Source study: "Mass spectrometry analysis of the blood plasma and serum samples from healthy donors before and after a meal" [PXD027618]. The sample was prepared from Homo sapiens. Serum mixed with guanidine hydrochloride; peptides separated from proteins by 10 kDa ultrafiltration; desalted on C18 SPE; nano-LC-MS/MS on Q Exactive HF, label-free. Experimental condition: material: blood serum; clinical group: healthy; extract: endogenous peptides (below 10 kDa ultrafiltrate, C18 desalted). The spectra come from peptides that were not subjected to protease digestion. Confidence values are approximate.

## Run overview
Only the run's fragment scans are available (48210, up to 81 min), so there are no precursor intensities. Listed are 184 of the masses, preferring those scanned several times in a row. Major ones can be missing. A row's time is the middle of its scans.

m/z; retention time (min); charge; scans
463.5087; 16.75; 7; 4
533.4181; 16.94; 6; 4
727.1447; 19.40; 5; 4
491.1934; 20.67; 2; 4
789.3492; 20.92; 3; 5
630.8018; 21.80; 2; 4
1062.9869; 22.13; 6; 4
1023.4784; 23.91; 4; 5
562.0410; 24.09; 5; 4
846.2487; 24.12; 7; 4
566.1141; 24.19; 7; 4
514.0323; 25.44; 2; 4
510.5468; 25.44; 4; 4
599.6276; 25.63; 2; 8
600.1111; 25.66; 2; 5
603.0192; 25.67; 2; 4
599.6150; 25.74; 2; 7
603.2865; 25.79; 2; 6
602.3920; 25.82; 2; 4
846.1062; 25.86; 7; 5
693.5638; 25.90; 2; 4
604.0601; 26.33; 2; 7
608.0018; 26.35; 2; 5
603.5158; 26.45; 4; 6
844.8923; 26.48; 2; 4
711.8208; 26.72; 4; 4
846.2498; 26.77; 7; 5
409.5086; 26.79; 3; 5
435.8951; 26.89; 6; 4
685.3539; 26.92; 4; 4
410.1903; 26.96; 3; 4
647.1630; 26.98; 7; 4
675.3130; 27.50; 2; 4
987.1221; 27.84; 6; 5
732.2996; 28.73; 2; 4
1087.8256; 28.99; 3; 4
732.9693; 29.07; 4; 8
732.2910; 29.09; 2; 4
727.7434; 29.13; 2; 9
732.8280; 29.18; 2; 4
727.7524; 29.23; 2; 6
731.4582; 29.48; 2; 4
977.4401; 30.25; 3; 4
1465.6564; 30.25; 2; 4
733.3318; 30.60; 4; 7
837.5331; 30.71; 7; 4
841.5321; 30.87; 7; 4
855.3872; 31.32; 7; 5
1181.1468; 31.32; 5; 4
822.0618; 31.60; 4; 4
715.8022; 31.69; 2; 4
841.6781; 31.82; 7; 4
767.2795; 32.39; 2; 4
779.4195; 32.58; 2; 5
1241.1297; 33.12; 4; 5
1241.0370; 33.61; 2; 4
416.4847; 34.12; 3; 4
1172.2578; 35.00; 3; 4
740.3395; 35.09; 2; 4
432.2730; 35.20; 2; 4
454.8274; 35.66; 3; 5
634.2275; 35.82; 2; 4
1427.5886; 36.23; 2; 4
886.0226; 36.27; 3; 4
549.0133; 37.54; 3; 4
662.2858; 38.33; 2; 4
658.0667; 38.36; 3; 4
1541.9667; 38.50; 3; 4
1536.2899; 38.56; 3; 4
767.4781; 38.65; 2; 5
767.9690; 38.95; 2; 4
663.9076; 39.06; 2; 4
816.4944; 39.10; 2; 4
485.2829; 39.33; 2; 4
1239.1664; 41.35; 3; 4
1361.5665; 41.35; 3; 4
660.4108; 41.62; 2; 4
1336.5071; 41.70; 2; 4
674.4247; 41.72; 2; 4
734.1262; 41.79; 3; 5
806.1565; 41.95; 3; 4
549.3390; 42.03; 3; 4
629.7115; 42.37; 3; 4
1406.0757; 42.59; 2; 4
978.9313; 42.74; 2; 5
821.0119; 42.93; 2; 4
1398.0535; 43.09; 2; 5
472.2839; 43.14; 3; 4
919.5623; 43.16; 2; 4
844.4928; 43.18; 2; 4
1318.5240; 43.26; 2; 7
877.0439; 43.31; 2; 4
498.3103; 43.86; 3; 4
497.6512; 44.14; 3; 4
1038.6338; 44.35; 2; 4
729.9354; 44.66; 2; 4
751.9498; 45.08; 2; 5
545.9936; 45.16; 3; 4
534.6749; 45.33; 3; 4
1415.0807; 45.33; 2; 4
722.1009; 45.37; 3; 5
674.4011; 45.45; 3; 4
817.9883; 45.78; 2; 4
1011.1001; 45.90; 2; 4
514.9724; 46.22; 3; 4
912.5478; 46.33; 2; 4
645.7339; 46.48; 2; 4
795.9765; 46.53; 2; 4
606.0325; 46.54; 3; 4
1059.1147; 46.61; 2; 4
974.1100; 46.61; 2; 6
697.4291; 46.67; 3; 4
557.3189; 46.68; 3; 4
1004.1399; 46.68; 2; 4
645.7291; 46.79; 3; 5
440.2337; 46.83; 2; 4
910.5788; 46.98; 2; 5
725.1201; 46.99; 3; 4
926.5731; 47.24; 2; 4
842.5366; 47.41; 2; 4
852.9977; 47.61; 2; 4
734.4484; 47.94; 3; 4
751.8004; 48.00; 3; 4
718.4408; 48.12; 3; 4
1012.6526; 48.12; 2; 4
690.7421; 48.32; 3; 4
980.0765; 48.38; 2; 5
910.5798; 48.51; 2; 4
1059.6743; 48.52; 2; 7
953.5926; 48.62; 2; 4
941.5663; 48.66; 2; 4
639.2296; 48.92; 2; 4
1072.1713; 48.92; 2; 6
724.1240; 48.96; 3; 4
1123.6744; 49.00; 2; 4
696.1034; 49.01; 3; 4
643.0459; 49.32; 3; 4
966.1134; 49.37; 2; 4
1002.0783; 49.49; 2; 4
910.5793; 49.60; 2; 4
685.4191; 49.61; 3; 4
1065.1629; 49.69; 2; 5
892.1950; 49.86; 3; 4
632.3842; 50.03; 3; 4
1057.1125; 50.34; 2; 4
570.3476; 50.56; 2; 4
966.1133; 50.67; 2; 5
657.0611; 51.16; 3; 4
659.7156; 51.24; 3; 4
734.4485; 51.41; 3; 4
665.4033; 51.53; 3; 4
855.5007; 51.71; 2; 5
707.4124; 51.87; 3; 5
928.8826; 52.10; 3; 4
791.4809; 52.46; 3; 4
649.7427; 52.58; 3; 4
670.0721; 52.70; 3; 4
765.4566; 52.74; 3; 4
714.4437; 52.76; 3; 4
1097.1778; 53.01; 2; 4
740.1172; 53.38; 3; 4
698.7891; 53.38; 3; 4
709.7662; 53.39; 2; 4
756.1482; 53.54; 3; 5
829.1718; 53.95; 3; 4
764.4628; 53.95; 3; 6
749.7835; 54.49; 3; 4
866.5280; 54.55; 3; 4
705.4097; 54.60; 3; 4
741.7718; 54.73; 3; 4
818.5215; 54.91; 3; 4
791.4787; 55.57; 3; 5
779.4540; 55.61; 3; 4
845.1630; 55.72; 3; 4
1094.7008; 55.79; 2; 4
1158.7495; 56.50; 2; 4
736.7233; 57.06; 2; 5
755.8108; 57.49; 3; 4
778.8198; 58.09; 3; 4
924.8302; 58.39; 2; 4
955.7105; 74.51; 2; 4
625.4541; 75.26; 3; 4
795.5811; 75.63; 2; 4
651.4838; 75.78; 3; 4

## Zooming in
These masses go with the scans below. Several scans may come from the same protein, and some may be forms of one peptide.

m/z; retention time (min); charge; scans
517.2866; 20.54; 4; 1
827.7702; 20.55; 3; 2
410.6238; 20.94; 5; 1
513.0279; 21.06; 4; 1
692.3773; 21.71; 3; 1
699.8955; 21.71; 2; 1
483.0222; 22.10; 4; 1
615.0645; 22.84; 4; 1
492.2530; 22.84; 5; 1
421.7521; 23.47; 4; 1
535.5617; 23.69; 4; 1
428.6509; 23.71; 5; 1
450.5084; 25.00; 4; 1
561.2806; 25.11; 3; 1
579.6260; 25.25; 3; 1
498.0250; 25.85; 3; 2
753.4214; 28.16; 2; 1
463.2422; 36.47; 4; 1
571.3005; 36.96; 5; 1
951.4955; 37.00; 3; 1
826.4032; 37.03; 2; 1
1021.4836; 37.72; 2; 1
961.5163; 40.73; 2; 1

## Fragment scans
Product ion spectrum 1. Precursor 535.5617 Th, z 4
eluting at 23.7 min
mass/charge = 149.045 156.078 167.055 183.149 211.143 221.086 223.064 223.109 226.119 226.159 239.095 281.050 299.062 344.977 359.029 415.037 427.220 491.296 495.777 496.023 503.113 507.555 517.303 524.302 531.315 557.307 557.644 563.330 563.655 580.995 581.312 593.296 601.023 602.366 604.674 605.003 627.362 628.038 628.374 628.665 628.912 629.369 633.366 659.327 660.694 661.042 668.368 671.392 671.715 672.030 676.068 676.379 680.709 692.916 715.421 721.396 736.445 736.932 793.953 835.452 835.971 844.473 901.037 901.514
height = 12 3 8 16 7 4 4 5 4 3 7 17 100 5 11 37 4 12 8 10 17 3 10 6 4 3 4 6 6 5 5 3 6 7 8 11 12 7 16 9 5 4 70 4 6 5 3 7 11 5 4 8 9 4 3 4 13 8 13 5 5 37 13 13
Peaks accounted for: 602.366 y(6); 692.916 y(12)^2+; 736.445 y(13)^2+; 491.296 y(13)^3+; 793.953 y(14)^2+; 844.473 y(15)^2+; 563.330 y(15)^3+; 601.023 y(16)^3+; 633.366 y(17)^3+; 676.068 y(18)^3+; 668.368 b(6); 627.362 b(16)^3+; 835.971 y(15)-NH3^2+; 531.315 p-NH3^4+; 427.220 int(PLTD)
Match: [Acetyl]-AKPLTDSEKRKQISVRGLA (0.98)
Protein: Glycogen phosphorylase, brain form (PYGB, P11216)

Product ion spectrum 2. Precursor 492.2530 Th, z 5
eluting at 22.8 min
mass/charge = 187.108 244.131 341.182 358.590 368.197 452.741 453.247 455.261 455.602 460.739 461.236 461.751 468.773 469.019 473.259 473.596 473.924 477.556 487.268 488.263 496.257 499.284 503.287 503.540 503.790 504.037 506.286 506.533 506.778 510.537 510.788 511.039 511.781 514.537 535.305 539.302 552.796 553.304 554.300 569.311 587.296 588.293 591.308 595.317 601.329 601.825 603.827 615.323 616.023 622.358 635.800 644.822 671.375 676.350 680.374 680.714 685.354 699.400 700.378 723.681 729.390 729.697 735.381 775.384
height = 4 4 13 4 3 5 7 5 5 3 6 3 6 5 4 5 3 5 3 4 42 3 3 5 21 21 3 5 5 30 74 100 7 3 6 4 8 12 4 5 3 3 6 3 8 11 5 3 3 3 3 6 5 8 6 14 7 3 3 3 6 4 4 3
Peaks accounted for: 244.131 y(2); 341.182 y(3); 735.381 y(6); 368.197 y(6)^2+; 539.302 y(9)^2+; 603.827 y(10)^2+; 685.354 y(11)^2+; 595.317 y(10)-NH3^2+; 676.350 y(11)-H2O^2+
Match: TGLSTRNQETYETLKHEKPPQ (0.90)
Protein: High affinity immunoglobulin epsilon receptor subunit gamma (FCER1G, P30273)

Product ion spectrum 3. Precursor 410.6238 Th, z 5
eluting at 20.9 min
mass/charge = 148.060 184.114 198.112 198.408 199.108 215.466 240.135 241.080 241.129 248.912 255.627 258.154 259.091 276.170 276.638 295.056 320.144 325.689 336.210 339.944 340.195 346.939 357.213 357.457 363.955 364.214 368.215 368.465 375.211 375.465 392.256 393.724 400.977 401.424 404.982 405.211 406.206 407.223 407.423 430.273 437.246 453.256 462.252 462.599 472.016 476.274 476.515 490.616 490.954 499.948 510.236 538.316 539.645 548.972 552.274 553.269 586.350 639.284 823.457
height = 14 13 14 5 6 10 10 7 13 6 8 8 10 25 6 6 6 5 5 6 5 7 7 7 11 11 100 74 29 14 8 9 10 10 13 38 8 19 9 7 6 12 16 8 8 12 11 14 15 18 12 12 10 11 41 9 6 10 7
Peaks accounted for: 148.060 y(1); 552.274 y(4); 276.638 y(4)^2+; 258.154 b(2); 198.112 b(3)^2+; 510.236 b(4); 255.627 b(4)^2+; 639.284 b(5); 320.144 b(5)^2+; 462.252 b(11)^3+; 499.948 b(12)^3+; 548.972 b(13)^3+; 259.091 y(2)-H2O; 241.129 b(2)-NH3; 407.223 p-NH3^5+; 405.211 int(FKE); 407.423 p-NH3^5+ iso1
Match: TRHDEIRKKYGLFKEE (0.99)
Protein: Pituitary tumor-transforming gene 1 protein-interacting protein (PTTG1IP, P53801)

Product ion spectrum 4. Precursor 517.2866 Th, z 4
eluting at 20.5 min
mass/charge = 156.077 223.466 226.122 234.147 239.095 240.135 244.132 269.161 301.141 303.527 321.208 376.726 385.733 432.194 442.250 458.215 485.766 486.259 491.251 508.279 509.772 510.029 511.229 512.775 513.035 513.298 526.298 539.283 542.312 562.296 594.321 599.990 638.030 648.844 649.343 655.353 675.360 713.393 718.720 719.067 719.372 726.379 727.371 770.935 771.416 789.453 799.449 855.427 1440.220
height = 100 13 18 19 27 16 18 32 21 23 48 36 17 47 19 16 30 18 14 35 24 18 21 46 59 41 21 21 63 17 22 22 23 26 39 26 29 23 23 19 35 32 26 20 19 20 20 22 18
Peaks accounted for: 156.077 y(1); 269.161 y(2); 526.298 y(4); 726.379 y(6); 855.427 y(7); 648.844 y(11)^2+; 321.208 b(5)^2+; 385.733 b(6)^2+; 485.766 b(8)^2+; 542.312 b(9)^2+; 599.990 b(15)^3+; 376.726 b(6)-H2O^2+; 513.035 p-NH3^4+; 649.343 y(11)^2+ iso1
Match: RVKEKEAELKEAEKELH (0.99)
Protein: Septin-6 (SEPTIN6, Q14141) (or a close relative)

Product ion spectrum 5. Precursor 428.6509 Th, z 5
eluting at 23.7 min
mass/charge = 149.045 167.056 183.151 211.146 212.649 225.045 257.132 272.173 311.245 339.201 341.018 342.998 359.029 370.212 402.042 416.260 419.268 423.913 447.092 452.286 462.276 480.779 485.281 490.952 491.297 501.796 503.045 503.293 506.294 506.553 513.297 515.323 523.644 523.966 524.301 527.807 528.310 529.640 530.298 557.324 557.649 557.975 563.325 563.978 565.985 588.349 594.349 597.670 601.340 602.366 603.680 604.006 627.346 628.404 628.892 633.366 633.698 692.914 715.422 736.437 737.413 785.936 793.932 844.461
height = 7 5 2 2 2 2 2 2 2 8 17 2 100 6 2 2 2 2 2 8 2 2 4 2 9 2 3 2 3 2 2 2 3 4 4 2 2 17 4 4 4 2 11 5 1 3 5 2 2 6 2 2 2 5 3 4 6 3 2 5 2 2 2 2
Same neutral mass as scan 1, in a different charge state and at about the same time. The peaks in common include scan 1's y(6), y(12)^2+, y(13)^2+, y(13)^3+, y(15)^2+, y(15)^3+ and y(17)^3+.
Peaks accounted for: 416.260 y(4); 515.323 y(5); 602.366 y(6); 628.404 y(11)^2+; 419.268 y(11)^3+; 692.914 y(12)^2+; 462.276 y(12)^3+; 736.437 y(13)^2+; 491.297 y(13)^3+; 529.640 y(14)^3+; 844.461 y(15)^2+; 563.325 y(15)^3+; 633.366 y(17)^3+; 339.201 b(3); 452.286 b(4); 513.297 b(13)^3+; 633.698 y(17)^3+ iso1
Match: [Acetyl]-AKPLTDSEKRKQISVRGLA (0.99)
Protein: Glycogen phosphorylase, brain form (PYGB, P11216)

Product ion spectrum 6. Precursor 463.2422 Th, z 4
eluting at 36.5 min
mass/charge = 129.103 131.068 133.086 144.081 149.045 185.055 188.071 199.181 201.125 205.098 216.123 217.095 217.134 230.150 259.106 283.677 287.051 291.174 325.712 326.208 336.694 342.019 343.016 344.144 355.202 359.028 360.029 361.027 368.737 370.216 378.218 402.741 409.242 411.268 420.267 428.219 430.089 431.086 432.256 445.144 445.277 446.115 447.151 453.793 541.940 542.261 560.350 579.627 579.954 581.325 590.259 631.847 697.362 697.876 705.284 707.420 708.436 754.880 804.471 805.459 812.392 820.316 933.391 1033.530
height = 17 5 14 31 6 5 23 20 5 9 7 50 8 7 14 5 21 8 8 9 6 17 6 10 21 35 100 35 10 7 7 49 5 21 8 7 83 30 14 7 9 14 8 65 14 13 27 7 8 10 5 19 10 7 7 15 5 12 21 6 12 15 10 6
Peaks accounted for: 432.256 y(4); 560.350 y(5); 707.420 y(6); 804.471 y(7); 402.741 y(7)^2+; 1033.530 y(9); 581.325 y(10)^2+; 631.847 y(11)^2+; 697.362 y(12)^2+; 754.880 y(13)^2+; 812.392 y(14)^2+; 579.627 y(15)^3+; 199.181 a(2); 344.144 int(LDD)
Match: LLDDMTKNDPFKARVS (0.99)
Protein: Zyxin (ZYX, Q15942)

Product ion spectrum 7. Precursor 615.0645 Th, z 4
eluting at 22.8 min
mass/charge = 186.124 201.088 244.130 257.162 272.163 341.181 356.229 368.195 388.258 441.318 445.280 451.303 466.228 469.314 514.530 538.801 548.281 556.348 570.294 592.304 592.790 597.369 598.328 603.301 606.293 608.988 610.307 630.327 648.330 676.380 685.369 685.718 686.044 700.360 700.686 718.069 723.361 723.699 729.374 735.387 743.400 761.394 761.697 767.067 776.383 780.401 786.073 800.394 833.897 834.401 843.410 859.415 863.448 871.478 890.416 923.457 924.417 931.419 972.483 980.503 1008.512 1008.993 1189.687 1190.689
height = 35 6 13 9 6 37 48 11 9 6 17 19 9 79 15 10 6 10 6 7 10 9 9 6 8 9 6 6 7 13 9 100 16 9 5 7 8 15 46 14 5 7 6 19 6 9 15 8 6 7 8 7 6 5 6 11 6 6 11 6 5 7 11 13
The same neutral mass as scan 2, in a different charge state and at about the same time. Shared peaks include that scan's y(2), y(3), y(6), y(6)^2+ and y(11)^2+.
Peaks accounted for: 244.130 y(2); 341.181 y(3); 598.328 y(5); 735.387 y(6); 368.195 y(6)^2+; 685.369 y(11)^2+; 800.394 y(13)^2+; 700.360 y(17)^3+; 729.374 y(18)^3+; 767.067 y(19)^3+; 786.073 y(20)^3+; 272.163 b(3)
Match: TGLSTRNQETYETLKHEKPPQ (0.99)
Protein: High affinity immunoglobulin epsilon receptor subunit gamma (FCER1G, P30273)

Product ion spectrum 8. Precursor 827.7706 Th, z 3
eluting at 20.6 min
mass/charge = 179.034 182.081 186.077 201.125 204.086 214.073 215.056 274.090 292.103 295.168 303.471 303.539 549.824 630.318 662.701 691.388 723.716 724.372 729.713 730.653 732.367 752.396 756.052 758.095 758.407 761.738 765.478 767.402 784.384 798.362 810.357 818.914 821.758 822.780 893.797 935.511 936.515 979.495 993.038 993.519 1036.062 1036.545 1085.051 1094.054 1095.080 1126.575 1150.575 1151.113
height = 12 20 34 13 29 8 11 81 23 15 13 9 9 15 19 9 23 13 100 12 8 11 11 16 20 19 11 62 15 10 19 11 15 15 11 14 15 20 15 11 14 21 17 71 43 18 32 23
Peaks accounted for: 182.081 y(1); 295.168 y(2); 784.384 y(14)^2+; 1126.575 y(20)^2+; 549.824 b(10)^2+; 935.511 b(17)^2+; 993.038 b(18)^2+; 1036.545 b(19)^2+; 1094.054 b(20)^2+; 1085.051 b(20)-H2O^2+; 821.758 p-H2O^3+
Match: TKGQTKRNLAKGKEESLDSDLY (0.90)
Protein: Platelet basic protein (PPBP, P02775)

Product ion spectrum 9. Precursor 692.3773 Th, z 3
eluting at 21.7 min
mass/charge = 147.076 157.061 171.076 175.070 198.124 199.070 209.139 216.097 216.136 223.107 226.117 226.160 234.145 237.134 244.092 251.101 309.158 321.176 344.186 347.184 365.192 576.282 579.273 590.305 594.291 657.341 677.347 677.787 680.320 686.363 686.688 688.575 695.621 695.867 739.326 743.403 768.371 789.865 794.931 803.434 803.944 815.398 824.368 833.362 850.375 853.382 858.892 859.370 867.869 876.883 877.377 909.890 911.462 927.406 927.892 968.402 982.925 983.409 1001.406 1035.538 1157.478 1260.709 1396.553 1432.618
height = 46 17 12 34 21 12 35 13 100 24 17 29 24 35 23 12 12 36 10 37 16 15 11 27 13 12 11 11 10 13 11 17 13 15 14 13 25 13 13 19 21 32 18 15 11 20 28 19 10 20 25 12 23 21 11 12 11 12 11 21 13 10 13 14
Peaks accounted for: 1035.538 y(9); 1260.709 y(11); 743.403 y(13)^2+; 237.134 b(2); 365.192 b(3); 590.305 b(5); 344.186 b(6)^2+; 803.434 b(14)^2+; 216.097 y(2)-H2O; 347.184 b(3)-H2O; 794.931 b(14)-NH3^2+; 209.139 a(2); 686.363 p-H2O^3+; 686.688 p-NH3^3+
Match: HVQPQPQPKPQVQLHVQS (0.90)
Protein: Zyxin (ZYX, Q15942)

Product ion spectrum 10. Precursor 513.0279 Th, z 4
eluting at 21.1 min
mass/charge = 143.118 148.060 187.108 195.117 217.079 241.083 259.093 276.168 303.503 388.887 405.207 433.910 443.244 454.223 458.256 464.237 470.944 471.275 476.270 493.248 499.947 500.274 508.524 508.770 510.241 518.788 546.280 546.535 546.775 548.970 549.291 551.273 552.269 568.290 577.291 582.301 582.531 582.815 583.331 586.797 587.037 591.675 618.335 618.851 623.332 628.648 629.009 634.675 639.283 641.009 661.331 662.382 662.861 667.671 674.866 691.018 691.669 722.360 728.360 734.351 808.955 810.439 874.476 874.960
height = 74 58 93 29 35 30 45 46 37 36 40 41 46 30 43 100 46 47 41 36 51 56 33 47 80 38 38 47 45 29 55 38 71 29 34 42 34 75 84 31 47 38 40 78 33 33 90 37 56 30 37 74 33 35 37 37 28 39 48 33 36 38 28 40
Same neutral mass as scan 3, in a different charge state and at about the same time. Shared peaks include that scan's b(4), b(5), b(12)^3+, b(13)^3+, y(1) and y(4).
Peaks accounted for: 148.060 y(1); 552.269 y(4); 722.360 y(6); 470.944 y(11)^3+; 510.241 b(4); 639.283 b(5); 518.788 b(8)^2+; 388.887 b(9)^3+; 443.244 b(10)^3+; 499.947 b(12)^3+; 548.970 b(13)^3+; 591.675 b(14)^3+; 634.675 b(15)^3+; 259.093 y(2)-H2O; 734.351 b(6)-H2O; 508.524 p-H2O^4+; 508.770 p-NH3^4+; 471.275 y(11)^3+ iso1
Match: TRHDEIRKKYGLFKEE (0.99)
Protein: Pituitary tumor-transforming gene 1 protein-interacting protein (PTTG1IP, P53801)

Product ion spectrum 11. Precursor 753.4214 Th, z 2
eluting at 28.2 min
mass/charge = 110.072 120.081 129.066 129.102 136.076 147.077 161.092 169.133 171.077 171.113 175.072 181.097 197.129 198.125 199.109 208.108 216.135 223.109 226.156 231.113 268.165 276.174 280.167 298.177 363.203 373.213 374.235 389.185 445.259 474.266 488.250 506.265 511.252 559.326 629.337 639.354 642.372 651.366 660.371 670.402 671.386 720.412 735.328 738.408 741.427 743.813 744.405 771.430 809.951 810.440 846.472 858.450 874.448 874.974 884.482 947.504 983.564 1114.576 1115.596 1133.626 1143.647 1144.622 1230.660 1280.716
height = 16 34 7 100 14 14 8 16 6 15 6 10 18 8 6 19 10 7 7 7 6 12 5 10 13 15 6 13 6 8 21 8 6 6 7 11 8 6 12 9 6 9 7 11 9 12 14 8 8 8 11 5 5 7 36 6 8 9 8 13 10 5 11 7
Peaks accounted for: 373.213 y(4); 846.472 y(8); 947.504 y(9); 474.266 y(9)^2+; 1143.647 y(11); 1230.660 y(12); 276.174 b(2); 363.203 b(3); 559.326 b(5); 660.371 b(6); 1133.626 b(10); 642.372 b(6)-H2O; 744.405 p-H2O^2+; 268.165 int(PVA); 280.167 int(PVT-H2O); 298.177 int(PVT); 120.081 imm. F
Match: KFSPVTPKFTPVAS (0.90)
Protein: Zyxin (ZYX, Q15942)

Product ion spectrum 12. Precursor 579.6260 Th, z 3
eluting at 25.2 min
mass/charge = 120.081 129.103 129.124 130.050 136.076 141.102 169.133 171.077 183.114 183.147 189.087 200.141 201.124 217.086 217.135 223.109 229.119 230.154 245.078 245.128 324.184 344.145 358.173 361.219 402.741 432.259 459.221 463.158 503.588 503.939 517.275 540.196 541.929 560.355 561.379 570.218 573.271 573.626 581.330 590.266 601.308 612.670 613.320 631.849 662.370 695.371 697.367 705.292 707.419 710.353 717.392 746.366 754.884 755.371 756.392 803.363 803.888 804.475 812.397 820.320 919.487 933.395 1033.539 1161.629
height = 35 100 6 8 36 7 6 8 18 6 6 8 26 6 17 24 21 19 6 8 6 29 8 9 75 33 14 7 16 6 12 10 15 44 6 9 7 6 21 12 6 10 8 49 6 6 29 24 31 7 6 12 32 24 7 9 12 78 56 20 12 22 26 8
Against scan 6, the neutral mass is about 113.08 Da lighter. Shared peaks include that scan's y(7), y(7)^2+, y(9), y(10)^2+, y(11)^2+, y(12)^2+, y(13)^2+ and y(14)^2+. Shifted by that mass, divided by the ion's charge: scan 6's y(15)^3+ to 541.929 (y(14)^3+ here).
Peaks accounted for: 361.219 y(3); 432.259 y(4); 560.355 y(5); 707.419 y(6); 804.475 y(7); 402.741 y(7)^2+; 919.487 y(8); 1033.539 y(9); 517.275 y(9)^2+; 1161.629 y(10); 581.330 y(10)^2+; 631.849 y(11)^2+; 697.367 y(12)^2+; 754.884 y(13)^2+; 503.588 y(13)^3+; 812.397 y(14)^2+; 541.929 y(14)^3+; 229.119 b(2); 344.145 b(3); 933.395 b(8); 746.366 y(13)-NH3^2+; 803.888 y(14)-NH3^2+; 201.124 a(2); 573.626 p-H2O^3+; 200.141 int(KA); 217.135 int(PF-CO); 245.128 int(PF); 358.173 int(KND); 459.221 int(TKND); 120.081 imm. F
Match: LDDMTKNDPFKARVS (0.99)
Protein: Zyxin (ZYX, Q15942)

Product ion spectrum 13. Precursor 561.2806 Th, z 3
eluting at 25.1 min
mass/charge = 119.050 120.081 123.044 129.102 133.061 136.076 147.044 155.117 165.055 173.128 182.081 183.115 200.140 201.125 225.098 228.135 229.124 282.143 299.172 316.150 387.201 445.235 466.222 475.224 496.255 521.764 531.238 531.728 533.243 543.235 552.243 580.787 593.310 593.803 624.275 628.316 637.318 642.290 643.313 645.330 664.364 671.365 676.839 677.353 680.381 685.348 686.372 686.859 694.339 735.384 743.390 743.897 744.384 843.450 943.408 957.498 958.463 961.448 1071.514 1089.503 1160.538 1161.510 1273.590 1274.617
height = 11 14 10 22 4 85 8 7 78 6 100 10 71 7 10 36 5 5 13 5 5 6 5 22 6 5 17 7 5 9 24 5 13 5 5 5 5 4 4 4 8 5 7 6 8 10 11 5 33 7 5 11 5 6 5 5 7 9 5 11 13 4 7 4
Peaks accounted for: 182.081 y(1); 228.135 b(2); 299.172 b(3); 957.498 b(9); 593.310 b(11)^2+; 694.339 b(13)^2+; 282.143 b(3)-NH3; 628.316 b(12)-NH3^2+; 200.140 a(2); 173.128 int(SL-CO); 201.125 int(SL); 316.150 int(SLD); 136.076 imm. Y
Match: NLAKGKEESLDSDLY (0.90)
Protein: Platelet basic protein (PPBP, P02775)

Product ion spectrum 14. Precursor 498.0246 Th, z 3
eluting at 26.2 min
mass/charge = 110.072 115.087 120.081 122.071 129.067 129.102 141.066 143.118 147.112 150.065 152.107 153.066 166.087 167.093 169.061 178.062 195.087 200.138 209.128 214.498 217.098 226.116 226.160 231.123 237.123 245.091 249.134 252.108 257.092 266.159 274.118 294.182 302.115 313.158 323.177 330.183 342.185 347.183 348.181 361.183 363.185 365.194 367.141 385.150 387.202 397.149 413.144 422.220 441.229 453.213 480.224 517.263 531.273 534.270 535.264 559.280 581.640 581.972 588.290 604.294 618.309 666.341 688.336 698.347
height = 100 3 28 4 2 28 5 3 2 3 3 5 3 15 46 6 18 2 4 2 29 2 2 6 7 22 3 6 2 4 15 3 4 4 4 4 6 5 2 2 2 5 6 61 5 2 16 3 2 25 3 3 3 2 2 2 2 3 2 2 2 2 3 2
Peaks accounted for: 129.102 b(2)^2+
Match: KKRKIPKLVLRI (0.45)
Protein: DENN domain-containing protein 2A (DENND2A, Q9ULE3), if the peptide is right

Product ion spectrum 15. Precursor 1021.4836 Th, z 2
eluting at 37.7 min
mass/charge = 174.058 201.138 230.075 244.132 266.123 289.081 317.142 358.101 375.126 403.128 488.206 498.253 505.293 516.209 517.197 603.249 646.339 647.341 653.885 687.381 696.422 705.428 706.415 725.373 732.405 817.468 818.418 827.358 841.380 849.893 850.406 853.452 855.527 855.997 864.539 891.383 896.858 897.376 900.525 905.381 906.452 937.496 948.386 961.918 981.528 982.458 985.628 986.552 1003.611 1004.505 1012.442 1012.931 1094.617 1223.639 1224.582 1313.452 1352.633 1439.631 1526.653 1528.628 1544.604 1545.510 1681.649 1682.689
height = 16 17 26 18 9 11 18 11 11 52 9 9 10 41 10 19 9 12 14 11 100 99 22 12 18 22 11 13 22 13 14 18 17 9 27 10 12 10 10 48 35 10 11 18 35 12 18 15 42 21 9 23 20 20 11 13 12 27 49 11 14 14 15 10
Peaks accounted for: 853.452 y(7); 981.528 y(8); 1094.617 y(9); 1223.639 y(10); 174.058 b(1); 289.081 b(2); 403.128 b(3); 516.209 b(4); 603.249 b(5); 841.380 b(14)^2+; 375.126 a(3)
Match: [Acetyl]-MDNLSSEEIQQRAHQIT (0.99)
Protein: Synaptosomal-associated protein 23 (SNAP23, O00161)

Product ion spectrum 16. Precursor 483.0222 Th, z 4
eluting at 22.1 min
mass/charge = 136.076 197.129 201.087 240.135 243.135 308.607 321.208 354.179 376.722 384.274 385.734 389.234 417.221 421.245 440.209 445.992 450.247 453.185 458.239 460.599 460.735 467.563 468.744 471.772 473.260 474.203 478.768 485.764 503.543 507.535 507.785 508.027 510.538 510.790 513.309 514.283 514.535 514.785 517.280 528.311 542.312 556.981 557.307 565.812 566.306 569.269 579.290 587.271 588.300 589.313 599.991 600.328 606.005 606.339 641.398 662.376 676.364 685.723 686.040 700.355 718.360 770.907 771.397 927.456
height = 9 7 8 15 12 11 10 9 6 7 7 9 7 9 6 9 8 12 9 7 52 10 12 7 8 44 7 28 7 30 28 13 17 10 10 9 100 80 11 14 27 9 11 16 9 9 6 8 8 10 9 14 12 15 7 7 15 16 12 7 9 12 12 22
Relative to scan 4, this peptide measures about 137.06 Da lighter. The peaks in common include scan 4's b(5)^2+, b(6)^2+, b(8)^2+, b(9)^2+ and b(15)^3+. Moved by the same mass: scan 4's y(4) to 389.234 (y(3) here), y(6) to 589.313 (y(5) here), y(7) to 718.360 (y(6) here).
Peaks accounted for: 389.234 y(3); 589.313 y(5); 718.360 y(6); 384.274 b(3); 513.309 b(4); 641.398 b(5); 321.208 b(5)^2+; 385.734 b(6)^2+; 421.245 b(7)^2+; 485.764 b(8)^2+; 542.312 b(9)^2+; 770.907 b(13)^2+; 514.283 b(13)^3+; 556.981 b(14)^3+; 599.991 b(15)^3+; 243.135 y(2)-H2O; 700.355 y(6)-H2O; 376.722 b(6)-H2O^2+; 662.376 b(11)-NH3^2+; 478.768 p-NH3^4+; 600.328 b(15)^3+ iso1
Match: RVKEKEAELKEAEKEL (0.99)
Protein: Septin-6 (SEPTIN6, Q14141) (or a close relative)

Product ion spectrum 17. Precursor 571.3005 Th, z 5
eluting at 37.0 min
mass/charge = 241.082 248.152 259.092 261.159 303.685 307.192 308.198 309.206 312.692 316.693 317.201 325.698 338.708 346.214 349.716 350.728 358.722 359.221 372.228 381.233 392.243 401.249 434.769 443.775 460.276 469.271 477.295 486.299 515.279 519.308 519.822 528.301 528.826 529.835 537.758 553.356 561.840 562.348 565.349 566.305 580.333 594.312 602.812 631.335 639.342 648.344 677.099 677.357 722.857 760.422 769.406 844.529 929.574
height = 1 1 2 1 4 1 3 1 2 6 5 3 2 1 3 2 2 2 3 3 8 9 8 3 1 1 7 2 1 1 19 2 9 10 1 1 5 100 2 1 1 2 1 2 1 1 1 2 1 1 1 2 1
Peaks accounted for: 648.344 y(11)^2+; 769.406 y(13)^2+; 537.758 b(9)^2+; 594.312 b(10)^2+; 722.857 b(12)^2+; 259.092 y(2)-H2O; 639.342 y(11)-H2O^2+; 760.422 y(13)-H2O^2+
Match: ALKDEEKMELQEIQLKEAKHIAEE (0.60)
Protein: Tropomyosin alpha-3 chain (TPM3, P06753), if the peptide is right

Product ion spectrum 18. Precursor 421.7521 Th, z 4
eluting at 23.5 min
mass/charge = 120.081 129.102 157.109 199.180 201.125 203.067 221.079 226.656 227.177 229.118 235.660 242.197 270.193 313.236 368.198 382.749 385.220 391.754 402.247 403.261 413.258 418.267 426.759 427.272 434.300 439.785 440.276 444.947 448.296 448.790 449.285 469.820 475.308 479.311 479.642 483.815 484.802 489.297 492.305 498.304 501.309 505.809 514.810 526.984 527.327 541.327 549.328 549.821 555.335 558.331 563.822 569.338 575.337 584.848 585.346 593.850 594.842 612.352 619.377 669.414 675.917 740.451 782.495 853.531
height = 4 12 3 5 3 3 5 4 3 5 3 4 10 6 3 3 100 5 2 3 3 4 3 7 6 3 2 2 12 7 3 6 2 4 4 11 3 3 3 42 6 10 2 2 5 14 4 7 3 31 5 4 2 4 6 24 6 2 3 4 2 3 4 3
Peaks accounted for: 221.079 y(2); 575.337 y(5); 501.309 y(9)^2+; 558.331 y(10)^2+; 593.850 y(11)^2+; 270.193 b(2); 385.220 b(3); 498.304 b(4); 569.338 b(5); 555.335 b(10)^2+; 619.377 b(11)^2+; 413.258 b(11)^3+; 675.917 b(12)^2+; 526.984 b(14)^3+; 203.067 y(2)-H2O; 492.305 y(9)-H2O^2+; 549.328 y(10)-H2O^2+; 549.821 y(10)-NH3^2+; 584.848 y(11)-H2O^2+; 585.346 y(11)-NH3^2+; 368.198 b(3)-NH3; 242.197 a(2); 199.180 int(LI-CO); 201.125 int(ID-CO); 227.177 int(LI); 229.118 int(ID)
Match: RIDIANARAKKLIDS (0.99)
Protein: Synaptosomal-associated protein 23 (SNAP23, O00161)

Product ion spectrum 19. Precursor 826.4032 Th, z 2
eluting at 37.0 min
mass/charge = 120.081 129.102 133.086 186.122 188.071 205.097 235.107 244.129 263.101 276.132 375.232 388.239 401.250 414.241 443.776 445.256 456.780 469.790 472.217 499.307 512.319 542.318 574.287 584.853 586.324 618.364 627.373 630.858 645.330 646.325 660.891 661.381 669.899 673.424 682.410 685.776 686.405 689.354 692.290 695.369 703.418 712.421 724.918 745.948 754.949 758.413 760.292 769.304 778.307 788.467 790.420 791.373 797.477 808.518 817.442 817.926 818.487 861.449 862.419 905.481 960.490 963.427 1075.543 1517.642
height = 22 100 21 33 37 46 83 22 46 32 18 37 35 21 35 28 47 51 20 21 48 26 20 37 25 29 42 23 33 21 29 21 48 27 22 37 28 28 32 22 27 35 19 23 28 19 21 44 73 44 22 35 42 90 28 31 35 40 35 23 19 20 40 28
Peaks accounted for: 205.097 y(1); 276.132 y(2); 689.354 y(6); 790.420 y(7); 861.449 y(8); 1075.543 y(10); 263.101 b(2); 692.290 b(6); 963.427 b(9); 235.107 a(2); 120.081 imm. F
Match: DFEGKDVATKVGEAW (0.99)
Protein: Zinc finger protein 185 (ZNF185, O15231)

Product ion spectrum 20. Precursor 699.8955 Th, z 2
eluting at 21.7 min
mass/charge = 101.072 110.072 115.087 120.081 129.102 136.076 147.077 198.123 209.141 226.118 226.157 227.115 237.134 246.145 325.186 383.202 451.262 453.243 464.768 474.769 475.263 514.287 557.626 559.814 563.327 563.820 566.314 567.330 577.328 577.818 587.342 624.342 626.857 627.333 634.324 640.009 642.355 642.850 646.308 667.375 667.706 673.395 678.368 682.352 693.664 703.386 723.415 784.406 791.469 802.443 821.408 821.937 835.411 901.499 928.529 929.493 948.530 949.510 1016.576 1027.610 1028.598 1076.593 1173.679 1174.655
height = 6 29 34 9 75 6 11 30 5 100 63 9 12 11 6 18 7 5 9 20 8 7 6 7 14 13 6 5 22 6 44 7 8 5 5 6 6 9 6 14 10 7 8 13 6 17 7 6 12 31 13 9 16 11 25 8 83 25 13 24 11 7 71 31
Peaks accounted for: 147.077 y(1); 246.145 y(2); 383.202 y(3); 624.342 y(5); 723.415 y(6); 948.530 y(8); 474.769 y(8)^2+; 1173.679 y(10); 587.342 y(10)^2+; 226.118 b(2); 451.262 b(4); 1016.576 b(9); 577.328 b(10)^2+; 626.857 b(11)^2+; 642.850 y(11)-NH3^2+; 198.123 a(2); 209.141 int(HV-CO); 226.157 int(PK); 237.134 int(HV); 325.186 int(PQV); 453.243 int(PQVQ); 703.386 int(PQVQLH); 101.072 imm. Q; 110.072 imm. H
Match: PQPKPQVQLHVQ (0.99)
Protein: Zyxin (ZYX, Q15942)

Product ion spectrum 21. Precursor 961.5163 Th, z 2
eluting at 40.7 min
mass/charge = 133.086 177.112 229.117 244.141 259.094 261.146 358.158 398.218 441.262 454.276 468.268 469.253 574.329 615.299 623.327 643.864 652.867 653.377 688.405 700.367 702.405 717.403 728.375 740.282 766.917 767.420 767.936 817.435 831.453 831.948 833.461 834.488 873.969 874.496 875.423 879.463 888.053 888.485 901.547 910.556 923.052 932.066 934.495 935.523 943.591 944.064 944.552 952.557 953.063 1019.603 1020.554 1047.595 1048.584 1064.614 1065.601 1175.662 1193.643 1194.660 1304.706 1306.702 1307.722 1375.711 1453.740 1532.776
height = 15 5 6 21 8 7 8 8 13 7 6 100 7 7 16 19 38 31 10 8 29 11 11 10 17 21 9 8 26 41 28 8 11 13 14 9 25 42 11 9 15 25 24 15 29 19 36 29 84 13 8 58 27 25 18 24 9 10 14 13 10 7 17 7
Peaks accounted for: 261.146 y(2); 875.423 y(7); 244.141 b(2); 398.218 b(4); 469.253 b(5); 623.327 b(7); 833.461 b(9); 934.495 b(10); 1047.595 b(11); 652.867 b(13)^2+; 702.405 b(14)^2+; 766.917 b(15)^2+; 831.453 b(16)^2+; 643.864 b(13)-H2O^2+; 879.463 b(17)-NH3^2+; 1019.603 a(11); 358.158 int(EVE); 767.420 b(15)^2+ iso1; 831.948 b(16)^2+ iso1
Match: RSPGAPGPLTLKEVEELE (0.99)
Protein: Zyxin (ZYX, Q15942)

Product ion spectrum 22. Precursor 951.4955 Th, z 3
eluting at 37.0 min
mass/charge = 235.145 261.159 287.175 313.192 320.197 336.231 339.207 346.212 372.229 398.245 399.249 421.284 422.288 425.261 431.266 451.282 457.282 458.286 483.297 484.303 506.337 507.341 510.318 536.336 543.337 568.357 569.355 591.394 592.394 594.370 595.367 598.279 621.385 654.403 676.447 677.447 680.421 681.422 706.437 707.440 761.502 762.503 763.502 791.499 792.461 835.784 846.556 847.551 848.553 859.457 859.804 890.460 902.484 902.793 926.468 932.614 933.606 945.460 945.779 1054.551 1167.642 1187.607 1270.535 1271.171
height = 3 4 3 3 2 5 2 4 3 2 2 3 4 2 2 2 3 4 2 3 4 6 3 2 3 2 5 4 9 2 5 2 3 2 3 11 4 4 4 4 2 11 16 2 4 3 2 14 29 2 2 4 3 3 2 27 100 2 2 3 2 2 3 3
Peaks accounted for: 598.279 y(5); 926.468 y(8); 1054.551 y(9); 1167.642 y(10); 945.460 b(8); 1187.607 b(10)
Match: ALKDEEKMELQEIQLKEAKHIAEE (0.90)
Protein: Tropomyosin alpha-3 chain (TPM3, P06753)

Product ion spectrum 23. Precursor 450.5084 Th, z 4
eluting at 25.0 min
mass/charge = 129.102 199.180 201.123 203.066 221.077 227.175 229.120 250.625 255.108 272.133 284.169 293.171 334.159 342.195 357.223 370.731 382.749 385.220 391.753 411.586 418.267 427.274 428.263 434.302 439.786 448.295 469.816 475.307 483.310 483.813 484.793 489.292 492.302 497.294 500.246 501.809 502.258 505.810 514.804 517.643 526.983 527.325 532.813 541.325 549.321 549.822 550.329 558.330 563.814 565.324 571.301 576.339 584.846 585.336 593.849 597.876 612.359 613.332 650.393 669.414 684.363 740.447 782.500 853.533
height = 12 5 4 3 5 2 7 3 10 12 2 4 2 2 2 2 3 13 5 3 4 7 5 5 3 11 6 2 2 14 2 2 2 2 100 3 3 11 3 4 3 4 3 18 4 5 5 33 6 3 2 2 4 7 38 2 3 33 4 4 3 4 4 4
Against scan 18, this peptide measures about 115.03 Da heavier. Shared peaks include that scan's y(2), y(10)^2+ and y(11)^2+. Moved by the same mass, divided by the ion's charge: that scan's b(2) to 385.220 (b(3) here), b(3) to 500.246 (b(4) here), b(4) to 613.332 (b(5) here), b(5) to 684.363 (b(6) here), b(14)^3+ to 565.324 (b(15)^3+ here).
Peaks accounted for: 221.077 y(2); 334.159 y(3); 558.330 y(10)^2+; 593.849 y(11)^2+; 650.393 y(12)^2+; 272.133 b(2); 385.220 b(3); 500.246 b(4); 250.625 b(4)^2+; 613.332 b(5); 684.363 b(6); 489.292 b(13)^3+; 526.983 b(14)^3+; 565.324 b(15)^3+; 203.066 y(2)-H2O; 492.302 y(9)-H2O^2+; 549.321 y(10)-H2O^2+; 549.822 y(10)-NH3^2+; 584.846 y(11)-H2O^2+; 585.336 y(11)-NH3^2+; 255.108 b(2)-NH3; 357.223 a(3); 199.180 int(LI-CO); 201.123 int(ID-CO); 227.175 int(LI); 229.120 int(ID); 427.274 int(ARAK); 550.329 y(10)-NH3^2+ iso1
Match: DRIDIANARAKKLIDS (0.99)
Protein: Synaptosomal-associated protein 23 (SNAP23, O00161)

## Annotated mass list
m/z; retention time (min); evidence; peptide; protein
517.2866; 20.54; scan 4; RVKEKEAELKEAEKELH; SEPTIN6 (or a close relative)
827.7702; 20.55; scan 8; TKGQTKRNLAKGKEESLDSDLY; PPBP
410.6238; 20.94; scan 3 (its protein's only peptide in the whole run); TRHDEIRKKYGLFKEE; PTTG1IP (rests on one peptide)
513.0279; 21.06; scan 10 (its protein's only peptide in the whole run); TRHDEIRKKYGLFKEE; PTTG1IP (rests on one peptide)
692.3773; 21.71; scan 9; HVQPQPQPKPQVQLHVQS; ZYX
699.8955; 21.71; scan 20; PQPKPQVQLHVQ; ZYX
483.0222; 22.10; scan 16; RVKEKEAELKEAEKEL; SEPTIN6 (or a close relative)
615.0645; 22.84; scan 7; TGLSTRNQETYETLKHEKPPQ; FCER1G
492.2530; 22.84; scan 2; TGLSTRNQETYETLKHEKPPQ; FCER1G
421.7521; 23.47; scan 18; RIDIANARAKKLIDS; SNAP23
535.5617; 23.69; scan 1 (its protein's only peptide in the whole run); [Acetyl]-AKPLTDSEKRKQISVRGLA; PYGB (rests on one peptide)
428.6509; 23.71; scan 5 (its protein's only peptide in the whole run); [Acetyl]-AKPLTDSEKRKQISVRGLA; PYGB (rests on one peptide)
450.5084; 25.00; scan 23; DRIDIANARAKKLIDS; SNAP23
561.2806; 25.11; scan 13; NLAKGKEESLDSDLY; PPBP
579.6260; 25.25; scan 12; LDDMTKNDPFKARVS; ZYX
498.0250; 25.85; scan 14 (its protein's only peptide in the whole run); KKRKIPKLVLRI (only a guess); DENND2A, if the peptide is right (rests on one peptide)
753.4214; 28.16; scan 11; KFSPVTPKFTPVAS; ZYX
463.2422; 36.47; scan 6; LLDDMTKNDPFKARVS; ZYX
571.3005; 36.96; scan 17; ALKDEEKMELQEIQLKEAKHIAEE (uncertain); TPM3, if the peptide is right
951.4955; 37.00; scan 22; ALKDEEKMELQEIQLKEAKHIAEE; TPM3
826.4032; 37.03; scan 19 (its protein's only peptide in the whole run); DFEGKDVATKVGEAW; ZNF185 (rests on one peptide)
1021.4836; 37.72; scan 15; [Acetyl]-MDNLSSEEIQQRAHQIT; SNAP23
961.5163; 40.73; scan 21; RSPGAPGPLTLKEVEELE; ZYX

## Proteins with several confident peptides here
- Scans 4 and 16: 2 peptides of Septin-6 (SEPTIN6, Q14141). These scans cover residues 349-365 of its 434 residues. Each could also come from a close relative.
- Scans 6, 9, 11, 12, 20 and 21: 6 peptides of Zyxin (ZYX, Q15942). These scans cover residues 154-169, 223-240, 265-278 and 343-360 of its 572 residues.
- Scans 8 and 13: 2 peptides of Platelet basic protein (PPBP, P02775). These scans cover residues 37-58 of its 128 residues.
- Scans 15, 18 and 23: 3 peptides of Synaptosomal-associated protein 23 (SNAP23, O00161). These scans cover residues 1-17 and 196-211 of its 211 residues.